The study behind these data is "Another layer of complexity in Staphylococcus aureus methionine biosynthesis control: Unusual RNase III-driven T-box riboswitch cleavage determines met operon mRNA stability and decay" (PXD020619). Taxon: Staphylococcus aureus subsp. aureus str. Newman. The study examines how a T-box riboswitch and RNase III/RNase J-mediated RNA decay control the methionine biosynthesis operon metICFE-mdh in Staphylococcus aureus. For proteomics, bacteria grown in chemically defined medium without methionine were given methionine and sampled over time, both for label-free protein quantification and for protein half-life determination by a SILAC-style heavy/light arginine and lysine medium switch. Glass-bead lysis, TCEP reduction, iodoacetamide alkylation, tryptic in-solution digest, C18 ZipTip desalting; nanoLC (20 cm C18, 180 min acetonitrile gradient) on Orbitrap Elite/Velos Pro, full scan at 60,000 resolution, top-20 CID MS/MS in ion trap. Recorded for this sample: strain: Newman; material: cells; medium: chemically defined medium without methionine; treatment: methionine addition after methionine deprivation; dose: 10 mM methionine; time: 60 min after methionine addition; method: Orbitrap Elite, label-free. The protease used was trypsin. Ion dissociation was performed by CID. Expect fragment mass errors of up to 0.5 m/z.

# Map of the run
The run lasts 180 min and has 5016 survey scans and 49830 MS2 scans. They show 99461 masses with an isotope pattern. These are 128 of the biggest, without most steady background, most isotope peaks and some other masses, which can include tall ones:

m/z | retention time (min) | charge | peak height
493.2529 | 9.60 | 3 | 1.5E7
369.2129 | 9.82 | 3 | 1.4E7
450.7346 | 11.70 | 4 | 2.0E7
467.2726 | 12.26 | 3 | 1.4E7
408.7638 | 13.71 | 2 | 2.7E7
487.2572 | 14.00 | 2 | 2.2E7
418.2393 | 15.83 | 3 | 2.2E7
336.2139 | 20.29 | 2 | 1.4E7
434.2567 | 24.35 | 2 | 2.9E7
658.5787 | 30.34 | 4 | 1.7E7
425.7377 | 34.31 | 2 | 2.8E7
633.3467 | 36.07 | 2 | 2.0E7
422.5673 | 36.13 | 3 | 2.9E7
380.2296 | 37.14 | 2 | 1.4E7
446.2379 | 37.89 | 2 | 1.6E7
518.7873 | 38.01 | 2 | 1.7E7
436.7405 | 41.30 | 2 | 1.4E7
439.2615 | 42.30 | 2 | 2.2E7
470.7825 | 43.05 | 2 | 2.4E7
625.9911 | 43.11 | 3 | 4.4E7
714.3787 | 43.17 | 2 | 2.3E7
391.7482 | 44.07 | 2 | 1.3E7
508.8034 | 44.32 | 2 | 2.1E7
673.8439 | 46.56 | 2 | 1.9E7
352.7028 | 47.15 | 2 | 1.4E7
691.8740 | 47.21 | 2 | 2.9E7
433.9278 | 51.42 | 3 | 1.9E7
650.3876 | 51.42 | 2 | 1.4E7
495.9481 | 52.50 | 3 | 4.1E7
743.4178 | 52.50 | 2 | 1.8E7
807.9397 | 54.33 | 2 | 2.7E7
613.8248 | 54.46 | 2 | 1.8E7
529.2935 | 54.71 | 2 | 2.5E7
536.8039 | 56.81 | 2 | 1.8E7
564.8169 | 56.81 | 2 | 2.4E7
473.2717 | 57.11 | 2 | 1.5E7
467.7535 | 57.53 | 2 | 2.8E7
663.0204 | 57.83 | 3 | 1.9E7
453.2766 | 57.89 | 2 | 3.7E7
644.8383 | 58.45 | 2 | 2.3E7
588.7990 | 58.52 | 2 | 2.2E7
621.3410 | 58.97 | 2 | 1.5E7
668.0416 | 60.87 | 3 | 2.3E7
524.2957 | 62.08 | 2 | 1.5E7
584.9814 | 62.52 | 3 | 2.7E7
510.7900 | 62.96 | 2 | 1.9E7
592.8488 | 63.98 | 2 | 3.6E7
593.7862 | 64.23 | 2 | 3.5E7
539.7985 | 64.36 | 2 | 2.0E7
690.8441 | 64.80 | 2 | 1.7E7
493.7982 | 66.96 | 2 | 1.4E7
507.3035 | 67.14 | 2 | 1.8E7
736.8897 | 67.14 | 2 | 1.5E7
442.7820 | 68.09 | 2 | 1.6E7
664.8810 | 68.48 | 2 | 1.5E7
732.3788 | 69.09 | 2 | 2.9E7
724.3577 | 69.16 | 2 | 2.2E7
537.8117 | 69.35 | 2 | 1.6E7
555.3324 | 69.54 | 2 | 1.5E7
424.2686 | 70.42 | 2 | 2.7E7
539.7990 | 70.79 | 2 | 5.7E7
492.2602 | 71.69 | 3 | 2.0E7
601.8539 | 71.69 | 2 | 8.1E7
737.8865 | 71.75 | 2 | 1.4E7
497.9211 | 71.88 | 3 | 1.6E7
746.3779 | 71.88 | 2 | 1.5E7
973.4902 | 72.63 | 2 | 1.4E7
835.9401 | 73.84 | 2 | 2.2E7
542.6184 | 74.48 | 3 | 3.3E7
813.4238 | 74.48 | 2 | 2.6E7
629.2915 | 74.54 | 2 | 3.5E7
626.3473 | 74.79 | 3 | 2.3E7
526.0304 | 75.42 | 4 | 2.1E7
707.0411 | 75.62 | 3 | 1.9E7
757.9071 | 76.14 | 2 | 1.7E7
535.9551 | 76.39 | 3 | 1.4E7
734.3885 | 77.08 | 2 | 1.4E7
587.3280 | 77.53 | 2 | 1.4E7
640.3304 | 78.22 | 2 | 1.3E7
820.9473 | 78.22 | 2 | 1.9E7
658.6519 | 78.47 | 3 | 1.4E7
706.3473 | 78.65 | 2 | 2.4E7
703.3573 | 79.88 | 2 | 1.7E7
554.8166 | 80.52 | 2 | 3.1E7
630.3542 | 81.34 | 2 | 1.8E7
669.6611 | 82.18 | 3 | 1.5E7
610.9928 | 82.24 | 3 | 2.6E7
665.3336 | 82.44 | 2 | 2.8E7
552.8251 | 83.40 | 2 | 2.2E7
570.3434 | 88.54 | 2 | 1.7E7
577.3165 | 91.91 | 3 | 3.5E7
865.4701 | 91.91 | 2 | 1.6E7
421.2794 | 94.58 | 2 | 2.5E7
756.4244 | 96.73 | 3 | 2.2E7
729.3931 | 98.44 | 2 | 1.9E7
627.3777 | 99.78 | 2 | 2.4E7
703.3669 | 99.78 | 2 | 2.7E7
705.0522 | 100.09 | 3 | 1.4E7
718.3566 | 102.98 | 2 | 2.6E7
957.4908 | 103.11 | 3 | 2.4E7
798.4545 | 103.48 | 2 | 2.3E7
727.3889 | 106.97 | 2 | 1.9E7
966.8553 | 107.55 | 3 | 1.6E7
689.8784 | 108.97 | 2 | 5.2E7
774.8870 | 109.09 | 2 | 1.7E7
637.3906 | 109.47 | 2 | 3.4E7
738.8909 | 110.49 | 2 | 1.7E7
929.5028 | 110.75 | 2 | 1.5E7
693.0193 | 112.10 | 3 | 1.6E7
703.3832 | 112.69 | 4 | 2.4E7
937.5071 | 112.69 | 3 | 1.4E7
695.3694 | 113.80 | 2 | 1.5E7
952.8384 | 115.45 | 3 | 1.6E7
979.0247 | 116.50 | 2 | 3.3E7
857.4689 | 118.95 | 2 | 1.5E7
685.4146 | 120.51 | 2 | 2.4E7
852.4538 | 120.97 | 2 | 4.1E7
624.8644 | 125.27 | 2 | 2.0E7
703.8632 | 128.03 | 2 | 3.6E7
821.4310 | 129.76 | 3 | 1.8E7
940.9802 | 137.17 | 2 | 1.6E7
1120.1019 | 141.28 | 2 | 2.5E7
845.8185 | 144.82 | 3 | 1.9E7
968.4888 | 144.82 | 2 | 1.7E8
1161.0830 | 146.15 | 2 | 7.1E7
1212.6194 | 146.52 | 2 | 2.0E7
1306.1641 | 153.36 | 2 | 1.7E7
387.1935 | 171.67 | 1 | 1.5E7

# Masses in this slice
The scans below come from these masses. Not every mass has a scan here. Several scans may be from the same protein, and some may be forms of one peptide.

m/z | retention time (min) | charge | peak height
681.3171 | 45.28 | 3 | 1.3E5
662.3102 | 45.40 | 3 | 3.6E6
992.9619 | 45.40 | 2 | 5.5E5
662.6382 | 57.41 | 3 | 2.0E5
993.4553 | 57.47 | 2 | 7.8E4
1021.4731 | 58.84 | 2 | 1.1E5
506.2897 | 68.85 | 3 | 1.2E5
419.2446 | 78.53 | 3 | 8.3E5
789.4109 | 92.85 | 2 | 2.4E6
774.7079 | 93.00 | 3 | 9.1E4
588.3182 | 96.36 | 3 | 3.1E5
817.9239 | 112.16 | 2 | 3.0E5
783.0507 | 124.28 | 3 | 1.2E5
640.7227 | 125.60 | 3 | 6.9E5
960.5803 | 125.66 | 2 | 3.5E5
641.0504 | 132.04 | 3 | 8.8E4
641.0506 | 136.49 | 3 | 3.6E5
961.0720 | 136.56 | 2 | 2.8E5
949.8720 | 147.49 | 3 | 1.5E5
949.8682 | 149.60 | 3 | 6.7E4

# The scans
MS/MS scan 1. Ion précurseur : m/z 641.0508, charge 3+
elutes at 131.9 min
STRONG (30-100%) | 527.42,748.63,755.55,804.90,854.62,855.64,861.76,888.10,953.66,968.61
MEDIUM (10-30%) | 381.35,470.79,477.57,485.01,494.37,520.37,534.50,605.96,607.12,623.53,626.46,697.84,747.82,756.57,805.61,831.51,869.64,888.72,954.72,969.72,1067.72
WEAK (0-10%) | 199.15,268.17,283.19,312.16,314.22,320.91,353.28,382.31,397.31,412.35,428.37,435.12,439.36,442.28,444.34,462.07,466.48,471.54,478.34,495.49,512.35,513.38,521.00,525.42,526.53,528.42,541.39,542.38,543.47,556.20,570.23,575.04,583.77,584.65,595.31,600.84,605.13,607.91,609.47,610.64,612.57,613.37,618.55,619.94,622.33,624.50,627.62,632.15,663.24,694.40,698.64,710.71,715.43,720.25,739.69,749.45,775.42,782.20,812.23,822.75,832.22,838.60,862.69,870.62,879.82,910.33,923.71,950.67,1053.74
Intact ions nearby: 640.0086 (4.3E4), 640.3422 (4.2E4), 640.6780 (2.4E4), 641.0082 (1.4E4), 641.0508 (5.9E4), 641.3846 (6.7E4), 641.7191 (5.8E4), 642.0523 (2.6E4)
Fragment ions:
y8: 854.62
y7: 755.55
y9: 953.66
b10: 968.61
b18(2+): 888.10
y8 iso1: 855.64
b5: 527.42
y9 iso1: 954.72
b11(2+): 534.50
y7 iso1: 756.57
y9(2+): 477.57
y15(2+): 747.82
b11: 1067.72
b17(2+): 831.51
b10 iso1: 969.72
y6-17 or b6-17: 623.53
b9: 869.64
b10(2+): 485.01
y14(2+): 697.84
b6(2+) or y6(2+): 320.91
b5 iso1: 528.42
b9 iso1: 870.62
y4: 444.34
b4: 428.37
Match: DKLAVIGN(+0.98)GVVVDPVALLK
P(correct): 75%
Runners-up: none

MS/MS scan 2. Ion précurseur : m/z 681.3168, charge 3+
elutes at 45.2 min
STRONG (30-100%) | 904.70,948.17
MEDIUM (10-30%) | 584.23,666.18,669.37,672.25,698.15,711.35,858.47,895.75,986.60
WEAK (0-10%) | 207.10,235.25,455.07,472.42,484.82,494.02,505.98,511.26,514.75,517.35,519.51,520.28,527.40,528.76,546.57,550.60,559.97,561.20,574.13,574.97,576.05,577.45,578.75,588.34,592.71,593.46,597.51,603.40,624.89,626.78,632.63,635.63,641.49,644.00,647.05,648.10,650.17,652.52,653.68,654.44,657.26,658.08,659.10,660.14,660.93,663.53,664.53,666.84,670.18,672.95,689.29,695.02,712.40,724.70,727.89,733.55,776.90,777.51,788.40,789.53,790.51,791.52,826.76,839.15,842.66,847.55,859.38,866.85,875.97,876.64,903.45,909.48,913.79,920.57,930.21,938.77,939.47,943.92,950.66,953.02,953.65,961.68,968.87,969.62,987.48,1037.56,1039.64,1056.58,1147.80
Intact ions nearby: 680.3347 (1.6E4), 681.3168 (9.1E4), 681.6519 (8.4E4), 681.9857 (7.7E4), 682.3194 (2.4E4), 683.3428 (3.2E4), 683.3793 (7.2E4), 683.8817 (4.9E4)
Fragment ions:
y17(2+): 904.70
y18(2+): 948.17
y7: 858.47
y11(2+): 669.37
y6: 711.35
b13(2+): 666.18
y17-18(2+): 895.75
y8: 986.60
y12(2+): 698.15
y5: 654.44
y7 iso1: 859.38
b11: 1056.58
y6 iso1: 712.40
y8 iso1: 987.48
b6: 577.45
b2: 235.25
Match: FSGGNNAGHTIQFGGE(+57.02)TYK
P(correct): 70%
Runners-up: none

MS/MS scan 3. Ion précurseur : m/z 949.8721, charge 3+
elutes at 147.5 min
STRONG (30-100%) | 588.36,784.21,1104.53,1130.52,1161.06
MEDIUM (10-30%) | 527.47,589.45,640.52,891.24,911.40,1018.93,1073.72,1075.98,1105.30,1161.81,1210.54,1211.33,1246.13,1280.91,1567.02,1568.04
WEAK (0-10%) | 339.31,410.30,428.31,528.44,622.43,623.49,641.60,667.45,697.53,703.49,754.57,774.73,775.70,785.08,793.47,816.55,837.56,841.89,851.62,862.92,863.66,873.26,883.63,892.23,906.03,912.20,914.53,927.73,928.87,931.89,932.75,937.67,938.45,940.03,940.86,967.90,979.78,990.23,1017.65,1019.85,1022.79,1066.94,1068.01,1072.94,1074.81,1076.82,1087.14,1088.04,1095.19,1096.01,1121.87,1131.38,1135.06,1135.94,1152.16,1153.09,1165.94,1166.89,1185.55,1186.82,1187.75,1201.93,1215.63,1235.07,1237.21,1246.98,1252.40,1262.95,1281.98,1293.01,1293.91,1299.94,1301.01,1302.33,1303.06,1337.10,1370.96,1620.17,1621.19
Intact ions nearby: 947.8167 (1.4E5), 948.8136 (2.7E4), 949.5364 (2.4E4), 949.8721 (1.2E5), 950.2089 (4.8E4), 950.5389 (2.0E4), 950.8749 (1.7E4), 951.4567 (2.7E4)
Fragment ions:
y21(2+): 1104.53
y22(2+): 1161.06
y5: 588.36
y14(2+): 784.21
b22(2+): 1130.52
y24(2+): 1246.13
y23(2+): 1210.54
y19(2+): 1018.93
y20(2+): 1075.98
b6: 640.52
y9: 1073.72
y14: 1567.02
y14 iso1: 1568.04
b5: 527.47
y16(2+): 891.24
y5 iso1: 589.45
y17-18(2+): 931.89
y7: 816.55
y10: 1186.82
y25(2+): 1303.06
y6: 703.49
y18(2+): 990.23
y9 iso1: 1074.81
b7: 697.53
y10 iso1: 1187.75
b3-18: 339.31
y11: 1299.94
y12: 1370.96
b5 iso1: 528.44
b4: 428.31
b9-18: 851.62
Match: DKLAVIGN(+0.98)GVVVDPVALLKELDGLNER
P(correct): 80%
Runners-up: DKLAVIGNGVVVDPVALLKELDGLNER at M+1 - 10%
Either deamidation, or the instrument picked a heavier isotope.

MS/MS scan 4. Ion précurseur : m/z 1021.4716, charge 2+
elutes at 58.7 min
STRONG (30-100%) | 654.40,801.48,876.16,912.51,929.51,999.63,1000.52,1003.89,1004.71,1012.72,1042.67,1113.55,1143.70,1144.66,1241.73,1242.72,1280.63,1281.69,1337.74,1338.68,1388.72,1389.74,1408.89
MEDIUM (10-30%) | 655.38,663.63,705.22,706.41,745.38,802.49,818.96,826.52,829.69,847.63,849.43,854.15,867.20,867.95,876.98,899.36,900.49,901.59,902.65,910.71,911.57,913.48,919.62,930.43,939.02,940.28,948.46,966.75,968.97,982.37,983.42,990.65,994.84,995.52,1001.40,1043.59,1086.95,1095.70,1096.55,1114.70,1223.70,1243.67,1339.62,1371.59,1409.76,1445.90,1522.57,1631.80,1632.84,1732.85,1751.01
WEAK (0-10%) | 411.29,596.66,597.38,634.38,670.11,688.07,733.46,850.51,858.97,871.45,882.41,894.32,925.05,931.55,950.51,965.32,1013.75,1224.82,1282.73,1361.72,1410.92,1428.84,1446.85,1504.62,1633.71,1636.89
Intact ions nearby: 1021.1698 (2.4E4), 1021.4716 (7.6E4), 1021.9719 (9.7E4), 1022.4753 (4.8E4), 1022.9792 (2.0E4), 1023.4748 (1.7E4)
Fragment ions:
y7: 801.48
b12: 1241.73
precursor-18(2+): 1012.72
y12: 1337.74
y17(2+): 876.16
y10: 1143.70
y8: 929.51
y8-17: 912.51
y6: 654.40
b13: 1388.72
b12 iso1: 1242.72
y10 iso1: 1144.66
y13: 1408.89
b11: 1113.55
y11: 1280.63
b13 iso1: 1389.74
y11 iso1: 1281.69
y12 iso1: 1338.68
y9: 1042.67
y18(2+): 919.62
y8 iso1: 930.43
b9: 899.36
y7 iso1: 802.49
y13 iso1: 1409.76
y9 iso1: 1043.59
y16(2+): 847.63
y6 iso1: 655.38
b11 iso1: 1114.70
b9 iso1: 900.49
b16 iso1: 1632.84
b10-17: 983.42
b16: 1631.80
y15(2+): 818.96
b17: 1732.85
b12-18: 1223.70
y17: 1751.01
b8-17: 745.38
y8-17 iso1: 913.48
b12-18 iso1: 1224.82
b9-17: 882.41
a9: 871.45
b6: 634.38
y15: 1636.89
y3: 411.29
y5: 597.38
y14-18: 1504.62
Match: (+57.02)-FSGGNNAGHTIQFGGETYK
P(correct): 80%
Runners-up: none

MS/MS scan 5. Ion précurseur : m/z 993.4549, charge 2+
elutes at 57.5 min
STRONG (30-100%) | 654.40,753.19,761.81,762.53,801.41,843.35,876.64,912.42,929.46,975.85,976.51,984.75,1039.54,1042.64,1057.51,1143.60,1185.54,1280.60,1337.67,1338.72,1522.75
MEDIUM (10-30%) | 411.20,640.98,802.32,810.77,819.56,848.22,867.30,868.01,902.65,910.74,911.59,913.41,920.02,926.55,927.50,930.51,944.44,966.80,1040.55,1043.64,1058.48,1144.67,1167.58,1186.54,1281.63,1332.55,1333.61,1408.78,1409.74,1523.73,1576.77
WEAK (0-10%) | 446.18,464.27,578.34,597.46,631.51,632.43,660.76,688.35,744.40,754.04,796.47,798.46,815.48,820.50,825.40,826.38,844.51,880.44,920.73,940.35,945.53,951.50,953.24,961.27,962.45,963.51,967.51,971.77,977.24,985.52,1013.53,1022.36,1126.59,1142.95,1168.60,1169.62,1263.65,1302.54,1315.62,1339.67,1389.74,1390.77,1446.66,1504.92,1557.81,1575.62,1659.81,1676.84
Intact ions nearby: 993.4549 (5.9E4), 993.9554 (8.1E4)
Fragment ions:
y14(2+): 761.81
precursor-18(2+): 984.75
y8: 929.46
y17(2+): 876.64
y7: 801.41
y10: 1143.60
y8-17: 912.42
y12: 1337.67
b11: 1057.51
y12 iso1: 1338.72
y11: 1280.60
b9: 843.35
y14: 1522.75
b11-18: 1039.54
b12: 1185.54
y9: 1042.64
y6: 654.40
y13: 1408.78
b13: 1332.55
y10 iso1: 1144.67
y15(2+): 819.56
y8 iso1: 930.51
y18(2+): 920.02
y8-17 iso1: 913.41
y13 iso1: 1409.74
b10: 944.44
y7 iso1: 802.32
y3: 411.20
y9 iso1: 1043.64
y11 iso1: 1281.63
b12 iso1: 1186.54
b13 iso1: 1333.61
b11-18 iso1: 1040.55
b11 iso1: 1058.48
y14 iso1: 1523.73
y11(2+): 640.98
b12-18: 1167.58
y13-18: 1390.77
b9-18: 825.40
b16: 1575.62
b10 iso1: 945.53
b6: 578.34
b5-18: 446.18
b15: 1446.66
b9 iso1: 844.51
b14: 1389.74
y11-17: 1263.65
y10-17: 1126.59
b5: 464.27
b16-18: 1557.81
b13-17: 1315.62
b8-18: 688.35
b17-17: 1659.81
Match: FSGGN(+0.98)NAGHTIQFGGETYK
P(correct): 95%
Runners-up: none

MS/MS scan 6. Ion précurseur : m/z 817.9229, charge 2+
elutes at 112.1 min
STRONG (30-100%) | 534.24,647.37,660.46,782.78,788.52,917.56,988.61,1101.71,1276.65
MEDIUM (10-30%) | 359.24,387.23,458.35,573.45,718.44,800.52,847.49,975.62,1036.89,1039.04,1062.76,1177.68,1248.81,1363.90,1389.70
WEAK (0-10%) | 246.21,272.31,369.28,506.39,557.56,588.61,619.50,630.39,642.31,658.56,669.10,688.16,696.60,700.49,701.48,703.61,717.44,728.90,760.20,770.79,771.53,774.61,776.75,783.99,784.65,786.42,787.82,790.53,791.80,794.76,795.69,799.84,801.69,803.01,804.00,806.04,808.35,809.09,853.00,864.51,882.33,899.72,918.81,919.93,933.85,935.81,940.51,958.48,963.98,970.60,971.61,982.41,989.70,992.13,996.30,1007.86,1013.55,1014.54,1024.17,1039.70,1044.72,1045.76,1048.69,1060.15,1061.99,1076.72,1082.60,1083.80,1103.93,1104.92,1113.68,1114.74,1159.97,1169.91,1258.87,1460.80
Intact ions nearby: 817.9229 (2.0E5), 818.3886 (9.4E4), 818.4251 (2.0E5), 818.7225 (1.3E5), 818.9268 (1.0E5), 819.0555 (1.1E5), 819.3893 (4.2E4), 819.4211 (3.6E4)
Fragment ions:
y9: 988.61
y8: 917.56
b5: 647.37
y6: 660.46
b11: 1276.65
b4: 534.24
y10: 1101.71
y7: 788.52
b12: 1389.70
b6: 718.44
a3 or y3: 359.24
y5: 573.45
y11: 1248.81
b7: 847.49
y12: 1363.90
b8: 975.62
b9: 1062.76
b3: 387.23
y4: 458.35
b10: 1177.68
a5: 619.50
b13: 1460.80
b3-18: 369.28
y7-17: 771.53
a4: 506.39
y9-17: 971.61
y2: 246.21
y9-18: 970.60
b2: 272.31
y9 iso1: 989.70
b8-17: 958.48
b6-18: 700.49
Match: (+57.02)-ITDFLAEQSDVIAR
P(correct): 75%
Runners-up: none

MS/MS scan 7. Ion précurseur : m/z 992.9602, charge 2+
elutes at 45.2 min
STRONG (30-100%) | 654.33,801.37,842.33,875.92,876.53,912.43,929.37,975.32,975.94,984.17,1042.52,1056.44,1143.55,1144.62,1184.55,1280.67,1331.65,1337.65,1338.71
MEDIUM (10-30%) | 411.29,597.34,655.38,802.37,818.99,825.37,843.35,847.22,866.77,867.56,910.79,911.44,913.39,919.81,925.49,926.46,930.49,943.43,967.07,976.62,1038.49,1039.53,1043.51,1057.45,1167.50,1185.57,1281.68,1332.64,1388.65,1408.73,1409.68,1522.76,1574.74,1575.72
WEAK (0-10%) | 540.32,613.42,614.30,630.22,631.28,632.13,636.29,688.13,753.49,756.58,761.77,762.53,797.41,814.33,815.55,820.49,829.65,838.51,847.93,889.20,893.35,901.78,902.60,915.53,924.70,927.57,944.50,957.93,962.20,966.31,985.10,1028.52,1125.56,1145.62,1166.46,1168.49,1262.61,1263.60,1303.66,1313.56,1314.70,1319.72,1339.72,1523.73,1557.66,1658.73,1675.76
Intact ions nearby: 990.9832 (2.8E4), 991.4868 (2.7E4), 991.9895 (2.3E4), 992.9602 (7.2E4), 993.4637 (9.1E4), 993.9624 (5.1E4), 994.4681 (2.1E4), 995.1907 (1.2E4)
Compared with scan 5, this peptide measures about 0.99 Da lighter. Shared peaks include that scan's y7, y8, y9, y10, y11, y12, y13 and y14.
Fragment ions:
precursor-18(2+): 984.17
y12: 1337.65
y10: 1143.55
y7: 801.37
y8: 929.37
y9: 1042.52
y6: 654.33
y12 iso1: 1338.71
b12: 1184.55
y17(2+): 875.92
b11: 1056.44
y8-17: 912.43
y10 iso1: 1144.62
y11: 1280.67
b9: 842.33
b13: 1331.65
b10: 943.43
b13 iso1: 1332.64
y13: 1408.73
b16: 1574.74
b11-18: 1038.49
y9 iso1: 1043.51
y7 iso1: 802.37
b12 iso1: 1185.57
y8-18: 911.44
y8 iso1: 930.49
y13 iso1: 1409.68
y11 iso1: 1281.68
b12-17: 1167.50
b11 iso1: 1057.45
y15(2+): 818.99
b14: 1388.65
b16 iso1: 1575.72
b9 iso1: 843.35
b9-17: 825.37
y3: 411.29
y5: 597.34
y8-17 iso1: 913.39
b11-18 iso1: 1039.53
b10-18: 925.49
y6 iso1: 655.38
y14: 1522.76
b17(2+) or y16-18(2+): 838.51
b17-17: 1658.73
y12-18: 1319.72
a11: 1028.52
b12-18: 1166.46
a9: 814.33
b13-18: 1313.56
b7-18: 630.22
b10 iso1: 944.50
b8-17: 688.13
b16-17: 1557.66
y11-18: 1262.61
y14 iso1: 1523.73
a13: 1303.66
y6-18: 636.29
y4: 540.32
y10-18: 1125.56
b12-17 iso1: 1168.49
Match: FSGGNNAGHTIQFGGETYK
P(correct): 99%
Runners-up: none

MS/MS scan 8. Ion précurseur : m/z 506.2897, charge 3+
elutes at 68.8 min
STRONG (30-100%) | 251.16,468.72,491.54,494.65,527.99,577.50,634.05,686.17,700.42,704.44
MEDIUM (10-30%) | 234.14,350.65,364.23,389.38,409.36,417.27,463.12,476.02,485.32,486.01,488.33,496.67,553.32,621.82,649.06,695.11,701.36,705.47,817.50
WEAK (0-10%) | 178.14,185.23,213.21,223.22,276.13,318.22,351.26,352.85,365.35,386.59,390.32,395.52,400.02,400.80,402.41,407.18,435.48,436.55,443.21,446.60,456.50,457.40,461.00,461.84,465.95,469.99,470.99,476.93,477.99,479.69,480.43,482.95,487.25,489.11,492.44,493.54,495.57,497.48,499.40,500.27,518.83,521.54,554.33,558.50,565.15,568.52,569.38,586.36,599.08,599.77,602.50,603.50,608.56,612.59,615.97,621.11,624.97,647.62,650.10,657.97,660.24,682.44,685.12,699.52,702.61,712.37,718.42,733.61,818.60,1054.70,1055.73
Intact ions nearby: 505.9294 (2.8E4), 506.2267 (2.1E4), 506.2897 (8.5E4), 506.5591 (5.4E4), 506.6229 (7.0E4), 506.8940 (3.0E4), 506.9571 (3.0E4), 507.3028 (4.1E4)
Fragment ions:
y11(2+): 634.05
y9(2+): 527.99
y12(3+): 468.72
b7: 704.44
y5: 700.42
b2: 251.16
b12(2+): 686.17
y10(2+): 577.50
b8: 817.50
y5(2+): 350.65
y4: 553.32
b8(2+): 409.36
b3: 364.23
b7 iso1: 705.47
y5 iso1: 701.36
y9: 1054.70
y12(2+): 702.61
y6(2+): 407.18
b8 iso1: 818.60
y4 iso1: 554.33
y9 iso1: 1055.73
b3 iso1: 365.35
Match: LHLVPSGIFYKDK
P(correct): 99%
Runners-up: none

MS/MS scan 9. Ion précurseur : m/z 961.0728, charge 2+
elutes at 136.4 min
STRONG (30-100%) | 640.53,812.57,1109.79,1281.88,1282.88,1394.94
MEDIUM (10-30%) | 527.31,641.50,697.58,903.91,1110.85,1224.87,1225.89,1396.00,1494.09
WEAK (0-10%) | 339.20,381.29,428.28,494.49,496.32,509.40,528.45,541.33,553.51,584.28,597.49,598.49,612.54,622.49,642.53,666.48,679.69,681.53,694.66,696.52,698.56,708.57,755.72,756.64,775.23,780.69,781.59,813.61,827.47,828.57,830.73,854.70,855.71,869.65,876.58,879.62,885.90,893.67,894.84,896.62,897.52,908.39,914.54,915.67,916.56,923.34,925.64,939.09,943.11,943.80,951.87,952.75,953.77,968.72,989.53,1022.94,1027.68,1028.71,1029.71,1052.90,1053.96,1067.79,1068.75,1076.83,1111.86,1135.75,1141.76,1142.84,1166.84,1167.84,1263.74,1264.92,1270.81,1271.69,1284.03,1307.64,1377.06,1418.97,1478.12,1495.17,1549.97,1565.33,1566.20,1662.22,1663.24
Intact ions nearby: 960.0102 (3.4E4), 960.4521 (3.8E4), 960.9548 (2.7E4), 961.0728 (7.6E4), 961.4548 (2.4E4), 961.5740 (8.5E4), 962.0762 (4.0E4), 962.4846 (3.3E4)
Fragment ions:
y13: 1281.88
b6 or y6: 640.53
y11: 1109.79
y13 iso1: 1282.88
y14: 1394.94
b8: 812.57
y12: 1224.87
y11 iso1: 1110.85
y14 iso1: 1396.00
b5 or y10(2+): 527.31
b7: 697.58
y18(2+): 903.91
y12 iso1: 1225.89
y15: 1494.09
y8: 854.70
b8 iso1: 813.61
b13-18: 1263.74
y7: 755.72
b12: 1166.84
y15 iso1: 1495.17
y10: 1052.90
a6: 612.54
y9: 953.77
b11: 1067.79
b12 iso1: 1167.84
y8 iso1: 855.71
b7 iso1: 698.56
y10 iso1: 1053.96
b17: 1662.22
b9: 869.65
y14-18: 1377.06
b10: 968.72
y7 iso1: 756.64
b17 iso1: 1663.24
b5-18: 509.40
b11 iso1: 1068.75
Match: DKLAVIGN(+0.98)GVVVDPVALLK
P(correct): 85%
Runners-up: none

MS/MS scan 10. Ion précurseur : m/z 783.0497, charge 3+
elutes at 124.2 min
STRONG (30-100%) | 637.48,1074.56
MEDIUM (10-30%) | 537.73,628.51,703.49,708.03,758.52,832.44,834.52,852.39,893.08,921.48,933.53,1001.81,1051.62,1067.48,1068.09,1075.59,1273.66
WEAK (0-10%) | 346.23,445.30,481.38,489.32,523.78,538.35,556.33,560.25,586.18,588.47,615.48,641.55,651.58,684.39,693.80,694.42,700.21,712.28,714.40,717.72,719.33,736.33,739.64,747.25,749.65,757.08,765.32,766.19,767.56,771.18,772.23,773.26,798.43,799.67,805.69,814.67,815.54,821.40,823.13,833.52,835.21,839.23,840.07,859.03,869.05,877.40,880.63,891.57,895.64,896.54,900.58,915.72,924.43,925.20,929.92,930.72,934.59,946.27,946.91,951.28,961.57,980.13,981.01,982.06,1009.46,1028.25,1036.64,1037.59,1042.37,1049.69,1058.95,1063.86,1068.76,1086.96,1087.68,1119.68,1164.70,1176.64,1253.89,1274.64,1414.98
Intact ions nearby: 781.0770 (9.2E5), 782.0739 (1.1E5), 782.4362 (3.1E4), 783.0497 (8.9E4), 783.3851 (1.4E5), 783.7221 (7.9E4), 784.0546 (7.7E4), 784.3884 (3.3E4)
Fragment ions:
y11(2+): 637.48
b8: 1074.56
y8: 933.53
y11: 1273.66
b11(2+): 708.03
y11-18(2+): 628.51
y7 or b6: 832.44
b8 iso1: 1075.59
b12(2+) or y13(2+): 758.52
y6 or b5: 703.49
b8(2+): 537.73
y17(2+): 1001.81
y11 iso1: 1274.64
y12(2+): 693.80
y4: 489.32
b17(2+): 1037.59
b7: 961.57
y9: 1119.68
y8 iso1: 934.59
y5: 588.47
b4: 556.33
y10: 1176.64
b2: 346.23
Match: (+57.02)-C(+57.02)KPIFEELPGWTEDVTNVR
P(correct): 55%
Runners-up: C(+57.02)K(+57.02)PIFEELPGWTEDVTNVR - 15%
Too few site-determining ions to place the modification firmly.

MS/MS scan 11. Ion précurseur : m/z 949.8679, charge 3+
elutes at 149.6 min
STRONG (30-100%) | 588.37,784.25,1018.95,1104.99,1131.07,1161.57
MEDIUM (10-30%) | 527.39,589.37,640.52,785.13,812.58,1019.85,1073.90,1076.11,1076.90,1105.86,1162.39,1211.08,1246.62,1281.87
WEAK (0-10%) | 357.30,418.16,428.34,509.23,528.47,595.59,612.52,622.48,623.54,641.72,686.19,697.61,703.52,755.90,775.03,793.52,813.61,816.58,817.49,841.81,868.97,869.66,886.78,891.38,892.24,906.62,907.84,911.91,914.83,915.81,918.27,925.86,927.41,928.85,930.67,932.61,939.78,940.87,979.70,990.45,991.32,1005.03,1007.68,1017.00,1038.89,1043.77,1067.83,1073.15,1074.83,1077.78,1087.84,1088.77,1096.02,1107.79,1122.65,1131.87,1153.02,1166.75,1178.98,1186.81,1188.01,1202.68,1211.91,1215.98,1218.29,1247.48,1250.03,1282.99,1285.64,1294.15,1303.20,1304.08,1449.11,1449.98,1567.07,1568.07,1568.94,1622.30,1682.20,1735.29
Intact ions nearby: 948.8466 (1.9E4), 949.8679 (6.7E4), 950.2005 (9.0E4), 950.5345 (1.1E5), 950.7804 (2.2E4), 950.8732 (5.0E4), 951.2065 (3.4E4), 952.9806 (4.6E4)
Relative to scan 9, this peptide measures about 926.45 Da heavier. The peaks in common include scan 9's b7, b8, b9 and b12.
Fragment ions:
y21(2+): 1104.99
y22(2+): 1161.57
y19(2+): 1018.95
y14(2+): 784.25
y5: 588.37
b22(2+): 1131.07
y24(2+): 1246.62
y23(2+): 1211.08
b13 or y11-18: 1281.87
b8: 812.58
b6: 640.52
y20(2+): 1076.11
y5 iso1: 589.37
b5: 527.39
y18(2+): 990.45
y14: 1567.07
y25(2+): 1303.20
y17(2+): 940.87
y14 iso1: 1568.07
y26(3+): 911.91
y10: 1186.81
b7: 697.61
y7: 816.58
b8 iso1: 813.61
b6-18: 622.48
y6: 703.52
b3: 357.30
b24(2+): 1215.98
b12: 1166.75
b5 iso1: 528.47
b4: 428.34
b9: 869.66
y10 iso1: 1188.01
Match: DKLAVIGN(+0.98)GVVVDPVALLKELDGLNER
P(correct): 90%
Runners-up: none

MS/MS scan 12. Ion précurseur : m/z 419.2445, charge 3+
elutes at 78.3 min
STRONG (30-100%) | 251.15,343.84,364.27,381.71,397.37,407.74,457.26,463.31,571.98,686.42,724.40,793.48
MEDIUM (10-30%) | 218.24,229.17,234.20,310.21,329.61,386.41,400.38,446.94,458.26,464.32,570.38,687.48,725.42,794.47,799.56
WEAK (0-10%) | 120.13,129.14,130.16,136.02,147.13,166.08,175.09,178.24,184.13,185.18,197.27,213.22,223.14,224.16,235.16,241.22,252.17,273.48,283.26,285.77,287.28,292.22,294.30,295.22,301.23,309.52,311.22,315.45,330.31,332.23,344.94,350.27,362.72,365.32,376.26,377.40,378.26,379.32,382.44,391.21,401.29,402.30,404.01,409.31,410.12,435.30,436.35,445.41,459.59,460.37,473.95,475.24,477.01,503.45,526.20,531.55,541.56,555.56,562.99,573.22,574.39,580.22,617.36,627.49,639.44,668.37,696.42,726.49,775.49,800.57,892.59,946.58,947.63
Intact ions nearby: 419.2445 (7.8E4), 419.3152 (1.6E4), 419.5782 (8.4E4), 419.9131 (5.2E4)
Against scan 8, the neutral mass is about 261.14 Da lighter. Shared peaks include that scan's b2 and b3. Shifted by that mass, divided by the ion's charge: that scan's b12(2+) to 555.56 (b10(2+) here), y9 to 793.48 (y7 here), y9(2+) to 397.37 (y7(2+) here), y10(2+) to 446.94 (y8(2+) here), y11(2+) to 503.45 (y9(2+) here).
Fragment ions:
y3: 457.26
y10(3+): 381.71
b4: 463.31
b7(2+): 343.84
y7(2+): 397.37
b7: 686.42
b2: 251.15
b3: 364.27
y10(2+): 571.98
y7: 793.48
b8: 799.56
y2: 310.21
y3 iso1: 458.26
y4: 570.38
y3(2+): 229.17
b4 iso1: 464.32
b8(2+): 400.38
b7 iso1: 687.48
y7 iso1: 794.47
y8(2+): 446.94
y4(2+): 285.77
a4: 435.30
b9(2+): 473.95
y9(2+): 503.45
b9: 946.58
b8 iso1: 800.57
b3 iso1: 365.32
y1: 147.13
a2: 223.14
b10(2+): 555.56
y1-18: 129.14
immonium Y: 136.02
y6: 696.42
y8: 892.59
b9 iso1: 947.63
b7-18: 668.37
y2-18: 292.22
Match: LHLVPS(-18.01)GIFYK
P(correct): 90%
Runners-up: none

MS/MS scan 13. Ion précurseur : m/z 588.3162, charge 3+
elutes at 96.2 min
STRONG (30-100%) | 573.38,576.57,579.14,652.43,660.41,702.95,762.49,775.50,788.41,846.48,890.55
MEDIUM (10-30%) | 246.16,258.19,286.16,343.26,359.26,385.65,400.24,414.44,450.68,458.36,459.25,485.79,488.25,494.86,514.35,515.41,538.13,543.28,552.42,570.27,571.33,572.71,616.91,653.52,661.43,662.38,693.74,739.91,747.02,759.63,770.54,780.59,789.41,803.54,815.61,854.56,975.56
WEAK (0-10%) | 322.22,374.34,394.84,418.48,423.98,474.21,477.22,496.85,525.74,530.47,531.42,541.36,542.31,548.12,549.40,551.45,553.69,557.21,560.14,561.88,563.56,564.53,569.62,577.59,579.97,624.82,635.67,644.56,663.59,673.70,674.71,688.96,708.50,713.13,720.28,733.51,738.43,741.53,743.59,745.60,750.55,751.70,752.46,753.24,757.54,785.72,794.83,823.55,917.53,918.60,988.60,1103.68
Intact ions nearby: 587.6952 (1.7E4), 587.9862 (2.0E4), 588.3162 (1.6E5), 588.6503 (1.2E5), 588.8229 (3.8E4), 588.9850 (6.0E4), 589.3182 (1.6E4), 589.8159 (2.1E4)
Fragment ions:
y6: 660.41
y5: 573.38
y7: 788.41
b8: 846.48
b7: 775.50
b13(2+): 702.95
b10(2+): 552.42
y3: 359.26
b5(2+): 258.19
b6: 662.38
y4: 458.36
b9(2+): 488.25
b14(2+): 759.63
b9: 975.56
y6 iso1: 661.43
y9(2+): 494.86
y2: 246.16
b4: 400.24
y8: 917.53
y10(2+): 551.45
y7(2+): 394.84
b14-18(2+): 750.55
y9: 988.60
b10: 1103.68
y8 iso1: 918.60
b7-18: 757.54
y11(2+): 624.82
b8(2+): 423.98
Match: GKITDFLAEQSDVIAR
P(correct): 99%
Runners-up: none

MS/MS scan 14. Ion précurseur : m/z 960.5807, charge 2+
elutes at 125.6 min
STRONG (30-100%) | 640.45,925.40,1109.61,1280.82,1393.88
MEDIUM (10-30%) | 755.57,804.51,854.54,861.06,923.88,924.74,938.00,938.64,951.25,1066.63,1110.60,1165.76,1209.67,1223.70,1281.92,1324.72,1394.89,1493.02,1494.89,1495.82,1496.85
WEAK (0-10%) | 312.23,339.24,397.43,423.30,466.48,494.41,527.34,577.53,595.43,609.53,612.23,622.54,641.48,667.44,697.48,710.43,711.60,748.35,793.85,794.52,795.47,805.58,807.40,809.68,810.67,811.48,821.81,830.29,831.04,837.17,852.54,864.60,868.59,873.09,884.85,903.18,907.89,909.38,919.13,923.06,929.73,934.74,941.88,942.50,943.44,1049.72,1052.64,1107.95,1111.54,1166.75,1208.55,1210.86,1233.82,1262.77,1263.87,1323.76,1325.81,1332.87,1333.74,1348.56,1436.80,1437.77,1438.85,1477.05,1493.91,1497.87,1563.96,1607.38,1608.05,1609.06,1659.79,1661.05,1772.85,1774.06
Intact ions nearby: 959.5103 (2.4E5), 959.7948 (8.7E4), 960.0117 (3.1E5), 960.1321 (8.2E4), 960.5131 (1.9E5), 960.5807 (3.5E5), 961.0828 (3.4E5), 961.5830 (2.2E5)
Relative to scan 9, this peptide measures about 0.98 Da lighter. Shared peaks include that scan's b7, y7, y8, y10 and y11.
Fragment ions:
y13: 1280.82
y6 or b6: 640.45
y11: 1109.61
y14: 1393.88
y11 iso1: 1110.60
y13 iso1: 1281.92
b12: 1165.76
y7: 755.57
y8: 854.54
y12: 1223.70
y14 iso1: 1394.89
y15: 1493.02
b11: 1066.63
b5: 527.34
y15 iso1: 1493.91
y18(2+): 903.18
b13-18 or y13-18: 1262.77
b17: 1661.05
y10: 1052.64
b8-17: 794.52
b7: 697.48
y16: 1563.96
b11-17: 1049.72
b12 iso1: 1166.75
b18: 1774.06
b9: 868.59
b8: 811.48
b3-18: 339.24
Match: DKLAVIGNGVVVDPVALLK
P(correct): 99%
Runners-up: none

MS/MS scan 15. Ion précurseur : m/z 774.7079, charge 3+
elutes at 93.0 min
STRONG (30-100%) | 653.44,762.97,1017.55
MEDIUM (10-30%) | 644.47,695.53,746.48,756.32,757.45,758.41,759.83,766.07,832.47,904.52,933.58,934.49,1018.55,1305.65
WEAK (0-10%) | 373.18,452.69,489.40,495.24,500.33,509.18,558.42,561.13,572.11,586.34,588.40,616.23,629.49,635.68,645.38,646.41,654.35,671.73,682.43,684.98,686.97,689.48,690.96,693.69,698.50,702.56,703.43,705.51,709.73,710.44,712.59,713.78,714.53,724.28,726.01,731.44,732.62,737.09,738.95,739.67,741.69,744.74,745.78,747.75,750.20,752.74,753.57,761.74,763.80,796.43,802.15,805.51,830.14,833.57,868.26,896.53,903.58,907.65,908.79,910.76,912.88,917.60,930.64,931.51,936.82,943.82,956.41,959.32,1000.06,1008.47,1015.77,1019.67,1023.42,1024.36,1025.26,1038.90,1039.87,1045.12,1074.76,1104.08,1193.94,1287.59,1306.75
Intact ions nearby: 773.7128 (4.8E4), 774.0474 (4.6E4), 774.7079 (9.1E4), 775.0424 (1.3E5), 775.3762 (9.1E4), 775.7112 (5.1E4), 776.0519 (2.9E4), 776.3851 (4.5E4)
Fragment ions:
y11(2+): 653.44
b8 or y17(2+): 1017.55
y11-18(2+): 644.47
y8: 933.58
b11(2+): 695.53
b6-18: 757.45
y11: 1305.65
y7: 832.47
y8 iso1: 934.49
b7: 904.52
y4: 489.40
b12(2+): 745.78
y12(2+): 709.73
y6: 703.43
b14(2+): 868.26
y11 iso1: 1306.75
y5: 588.40
b10(2+): 586.34
y7 iso1: 833.57
b5: 646.41
Match: C(+57.02)KPIFEELPGW(+31.99)TEDVTNVR
P(correct): 90%
Runners-up: none

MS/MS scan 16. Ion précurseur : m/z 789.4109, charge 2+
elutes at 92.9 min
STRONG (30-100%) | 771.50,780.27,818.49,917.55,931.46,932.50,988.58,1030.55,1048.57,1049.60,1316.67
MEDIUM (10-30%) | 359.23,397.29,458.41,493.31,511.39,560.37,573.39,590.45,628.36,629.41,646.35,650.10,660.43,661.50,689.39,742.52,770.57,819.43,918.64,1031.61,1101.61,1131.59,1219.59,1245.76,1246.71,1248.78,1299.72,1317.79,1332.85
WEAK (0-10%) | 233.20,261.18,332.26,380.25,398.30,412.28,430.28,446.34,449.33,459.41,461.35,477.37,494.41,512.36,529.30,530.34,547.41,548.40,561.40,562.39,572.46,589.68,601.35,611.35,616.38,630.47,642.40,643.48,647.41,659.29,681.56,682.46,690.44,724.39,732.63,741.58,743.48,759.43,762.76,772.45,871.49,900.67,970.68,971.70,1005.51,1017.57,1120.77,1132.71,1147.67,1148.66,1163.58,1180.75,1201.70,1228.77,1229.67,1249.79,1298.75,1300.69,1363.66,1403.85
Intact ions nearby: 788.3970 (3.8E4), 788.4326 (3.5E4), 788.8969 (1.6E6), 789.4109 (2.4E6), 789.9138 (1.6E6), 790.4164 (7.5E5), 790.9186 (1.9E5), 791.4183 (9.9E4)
Against scan 13, this peptide measures about 185.12 Da lighter. Shared peaks include that scan's y3, y4, y5, y6, y8 and y9. Shifted by that mass: scan 13's b6 to 477.37 (b4 here), b7 to 590.45 (b5 here).
Fragment ions:
y9: 988.58
precursor-18(2+): 780.27
y8: 917.55
y7-17: 771.50
y6: 660.43
y7-18: 770.57
y11: 1248.78
y4: 458.41
y5: 573.39
y10: 1101.61
b11: 1219.59
y8 iso1: 918.64
b12: 1332.85
b5: 590.45
y3: 359.23
b4: 477.37
y11 iso1: 1249.79
y12: 1363.66
b13: 1403.85
b5-18: 572.46
b9: 1005.51
y12(2+): 682.46
a4: 449.33
a5: 562.39
b11-18: 1201.70
y4 iso1: 459.41
y6-18: 642.40
Match: ITDFLAEQSDVIAR
P(correct): 99%
Runners-up: none

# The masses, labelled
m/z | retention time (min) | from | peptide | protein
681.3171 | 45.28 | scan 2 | FSGGNNAGHTIQFGGE(+57.02)TYK (uncertain) | purA, if the peptide is right
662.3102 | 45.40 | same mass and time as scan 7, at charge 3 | FSGGNNAGHTIQFGGETYK | purA
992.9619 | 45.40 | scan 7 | FSGGNNAGHTIQFGGETYK | purA
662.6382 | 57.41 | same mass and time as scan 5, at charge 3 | FSGGN(+0.98)NAGHTIQFGGETYK | purA
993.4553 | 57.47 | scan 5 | FSGGN(+0.98)NAGHTIQFGGETYK | purA
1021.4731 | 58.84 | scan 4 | (+57.02)-FSGGNNAGHTIQFGGETYK (uncertain) | purA, if the peptide is right
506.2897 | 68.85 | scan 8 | LHLVPSGIFYKDK | purA
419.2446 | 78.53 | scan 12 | LHLVPS(-18.01)GIFYK | purA
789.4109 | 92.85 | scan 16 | ITDFLAEQSDVIAR | purA
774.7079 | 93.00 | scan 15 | C(+57.02)KPIFEELPGW(+31.99)TEDVTNVR | a variant or close relative of purA
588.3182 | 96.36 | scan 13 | GKITDFLAEQSDVIAR | purA
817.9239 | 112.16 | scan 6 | (+57.02)-ITDFLAEQSDVIAR (uncertain) | purA, if the peptide is right
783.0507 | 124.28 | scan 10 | (+57.02)-C(+57.02)KPIFEELPGWTEDVTNVR (uncertain) | a variant or close relative of purA, if the peptide is right
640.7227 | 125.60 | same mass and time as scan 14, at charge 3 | DKLAVIGNGVVVDPVALLK | purA
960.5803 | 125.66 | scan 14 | DKLAVIGNGVVVDPVALLK | purA
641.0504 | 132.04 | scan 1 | DKLAVIGN(+0.98)GVVVDPVALLK (uncertain) | purA, if the peptide is right
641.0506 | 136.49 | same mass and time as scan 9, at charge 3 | DKLAVIGN(+0.98)GVVVDPVALLK | purA
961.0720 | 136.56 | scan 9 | DKLAVIGN(+0.98)GVVVDPVALLK | purA
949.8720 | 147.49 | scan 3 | DKLAVIGN(+0.98)GVVVDPVALLKELDGLNER (uncertain) | purA
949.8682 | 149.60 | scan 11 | DKLAVIGN(+0.98)GVVVDPVALLKELDGLNER | purA

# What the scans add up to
- Scans 3, 5, 7, 8, 9, 11, 12, 13, 14, 15 and 16: 8 peptides of Adenylosuccinate synthetase (purA, P65884) or of its close relatives. Scans 1, 2, 4, 6 and 10 may belong here too.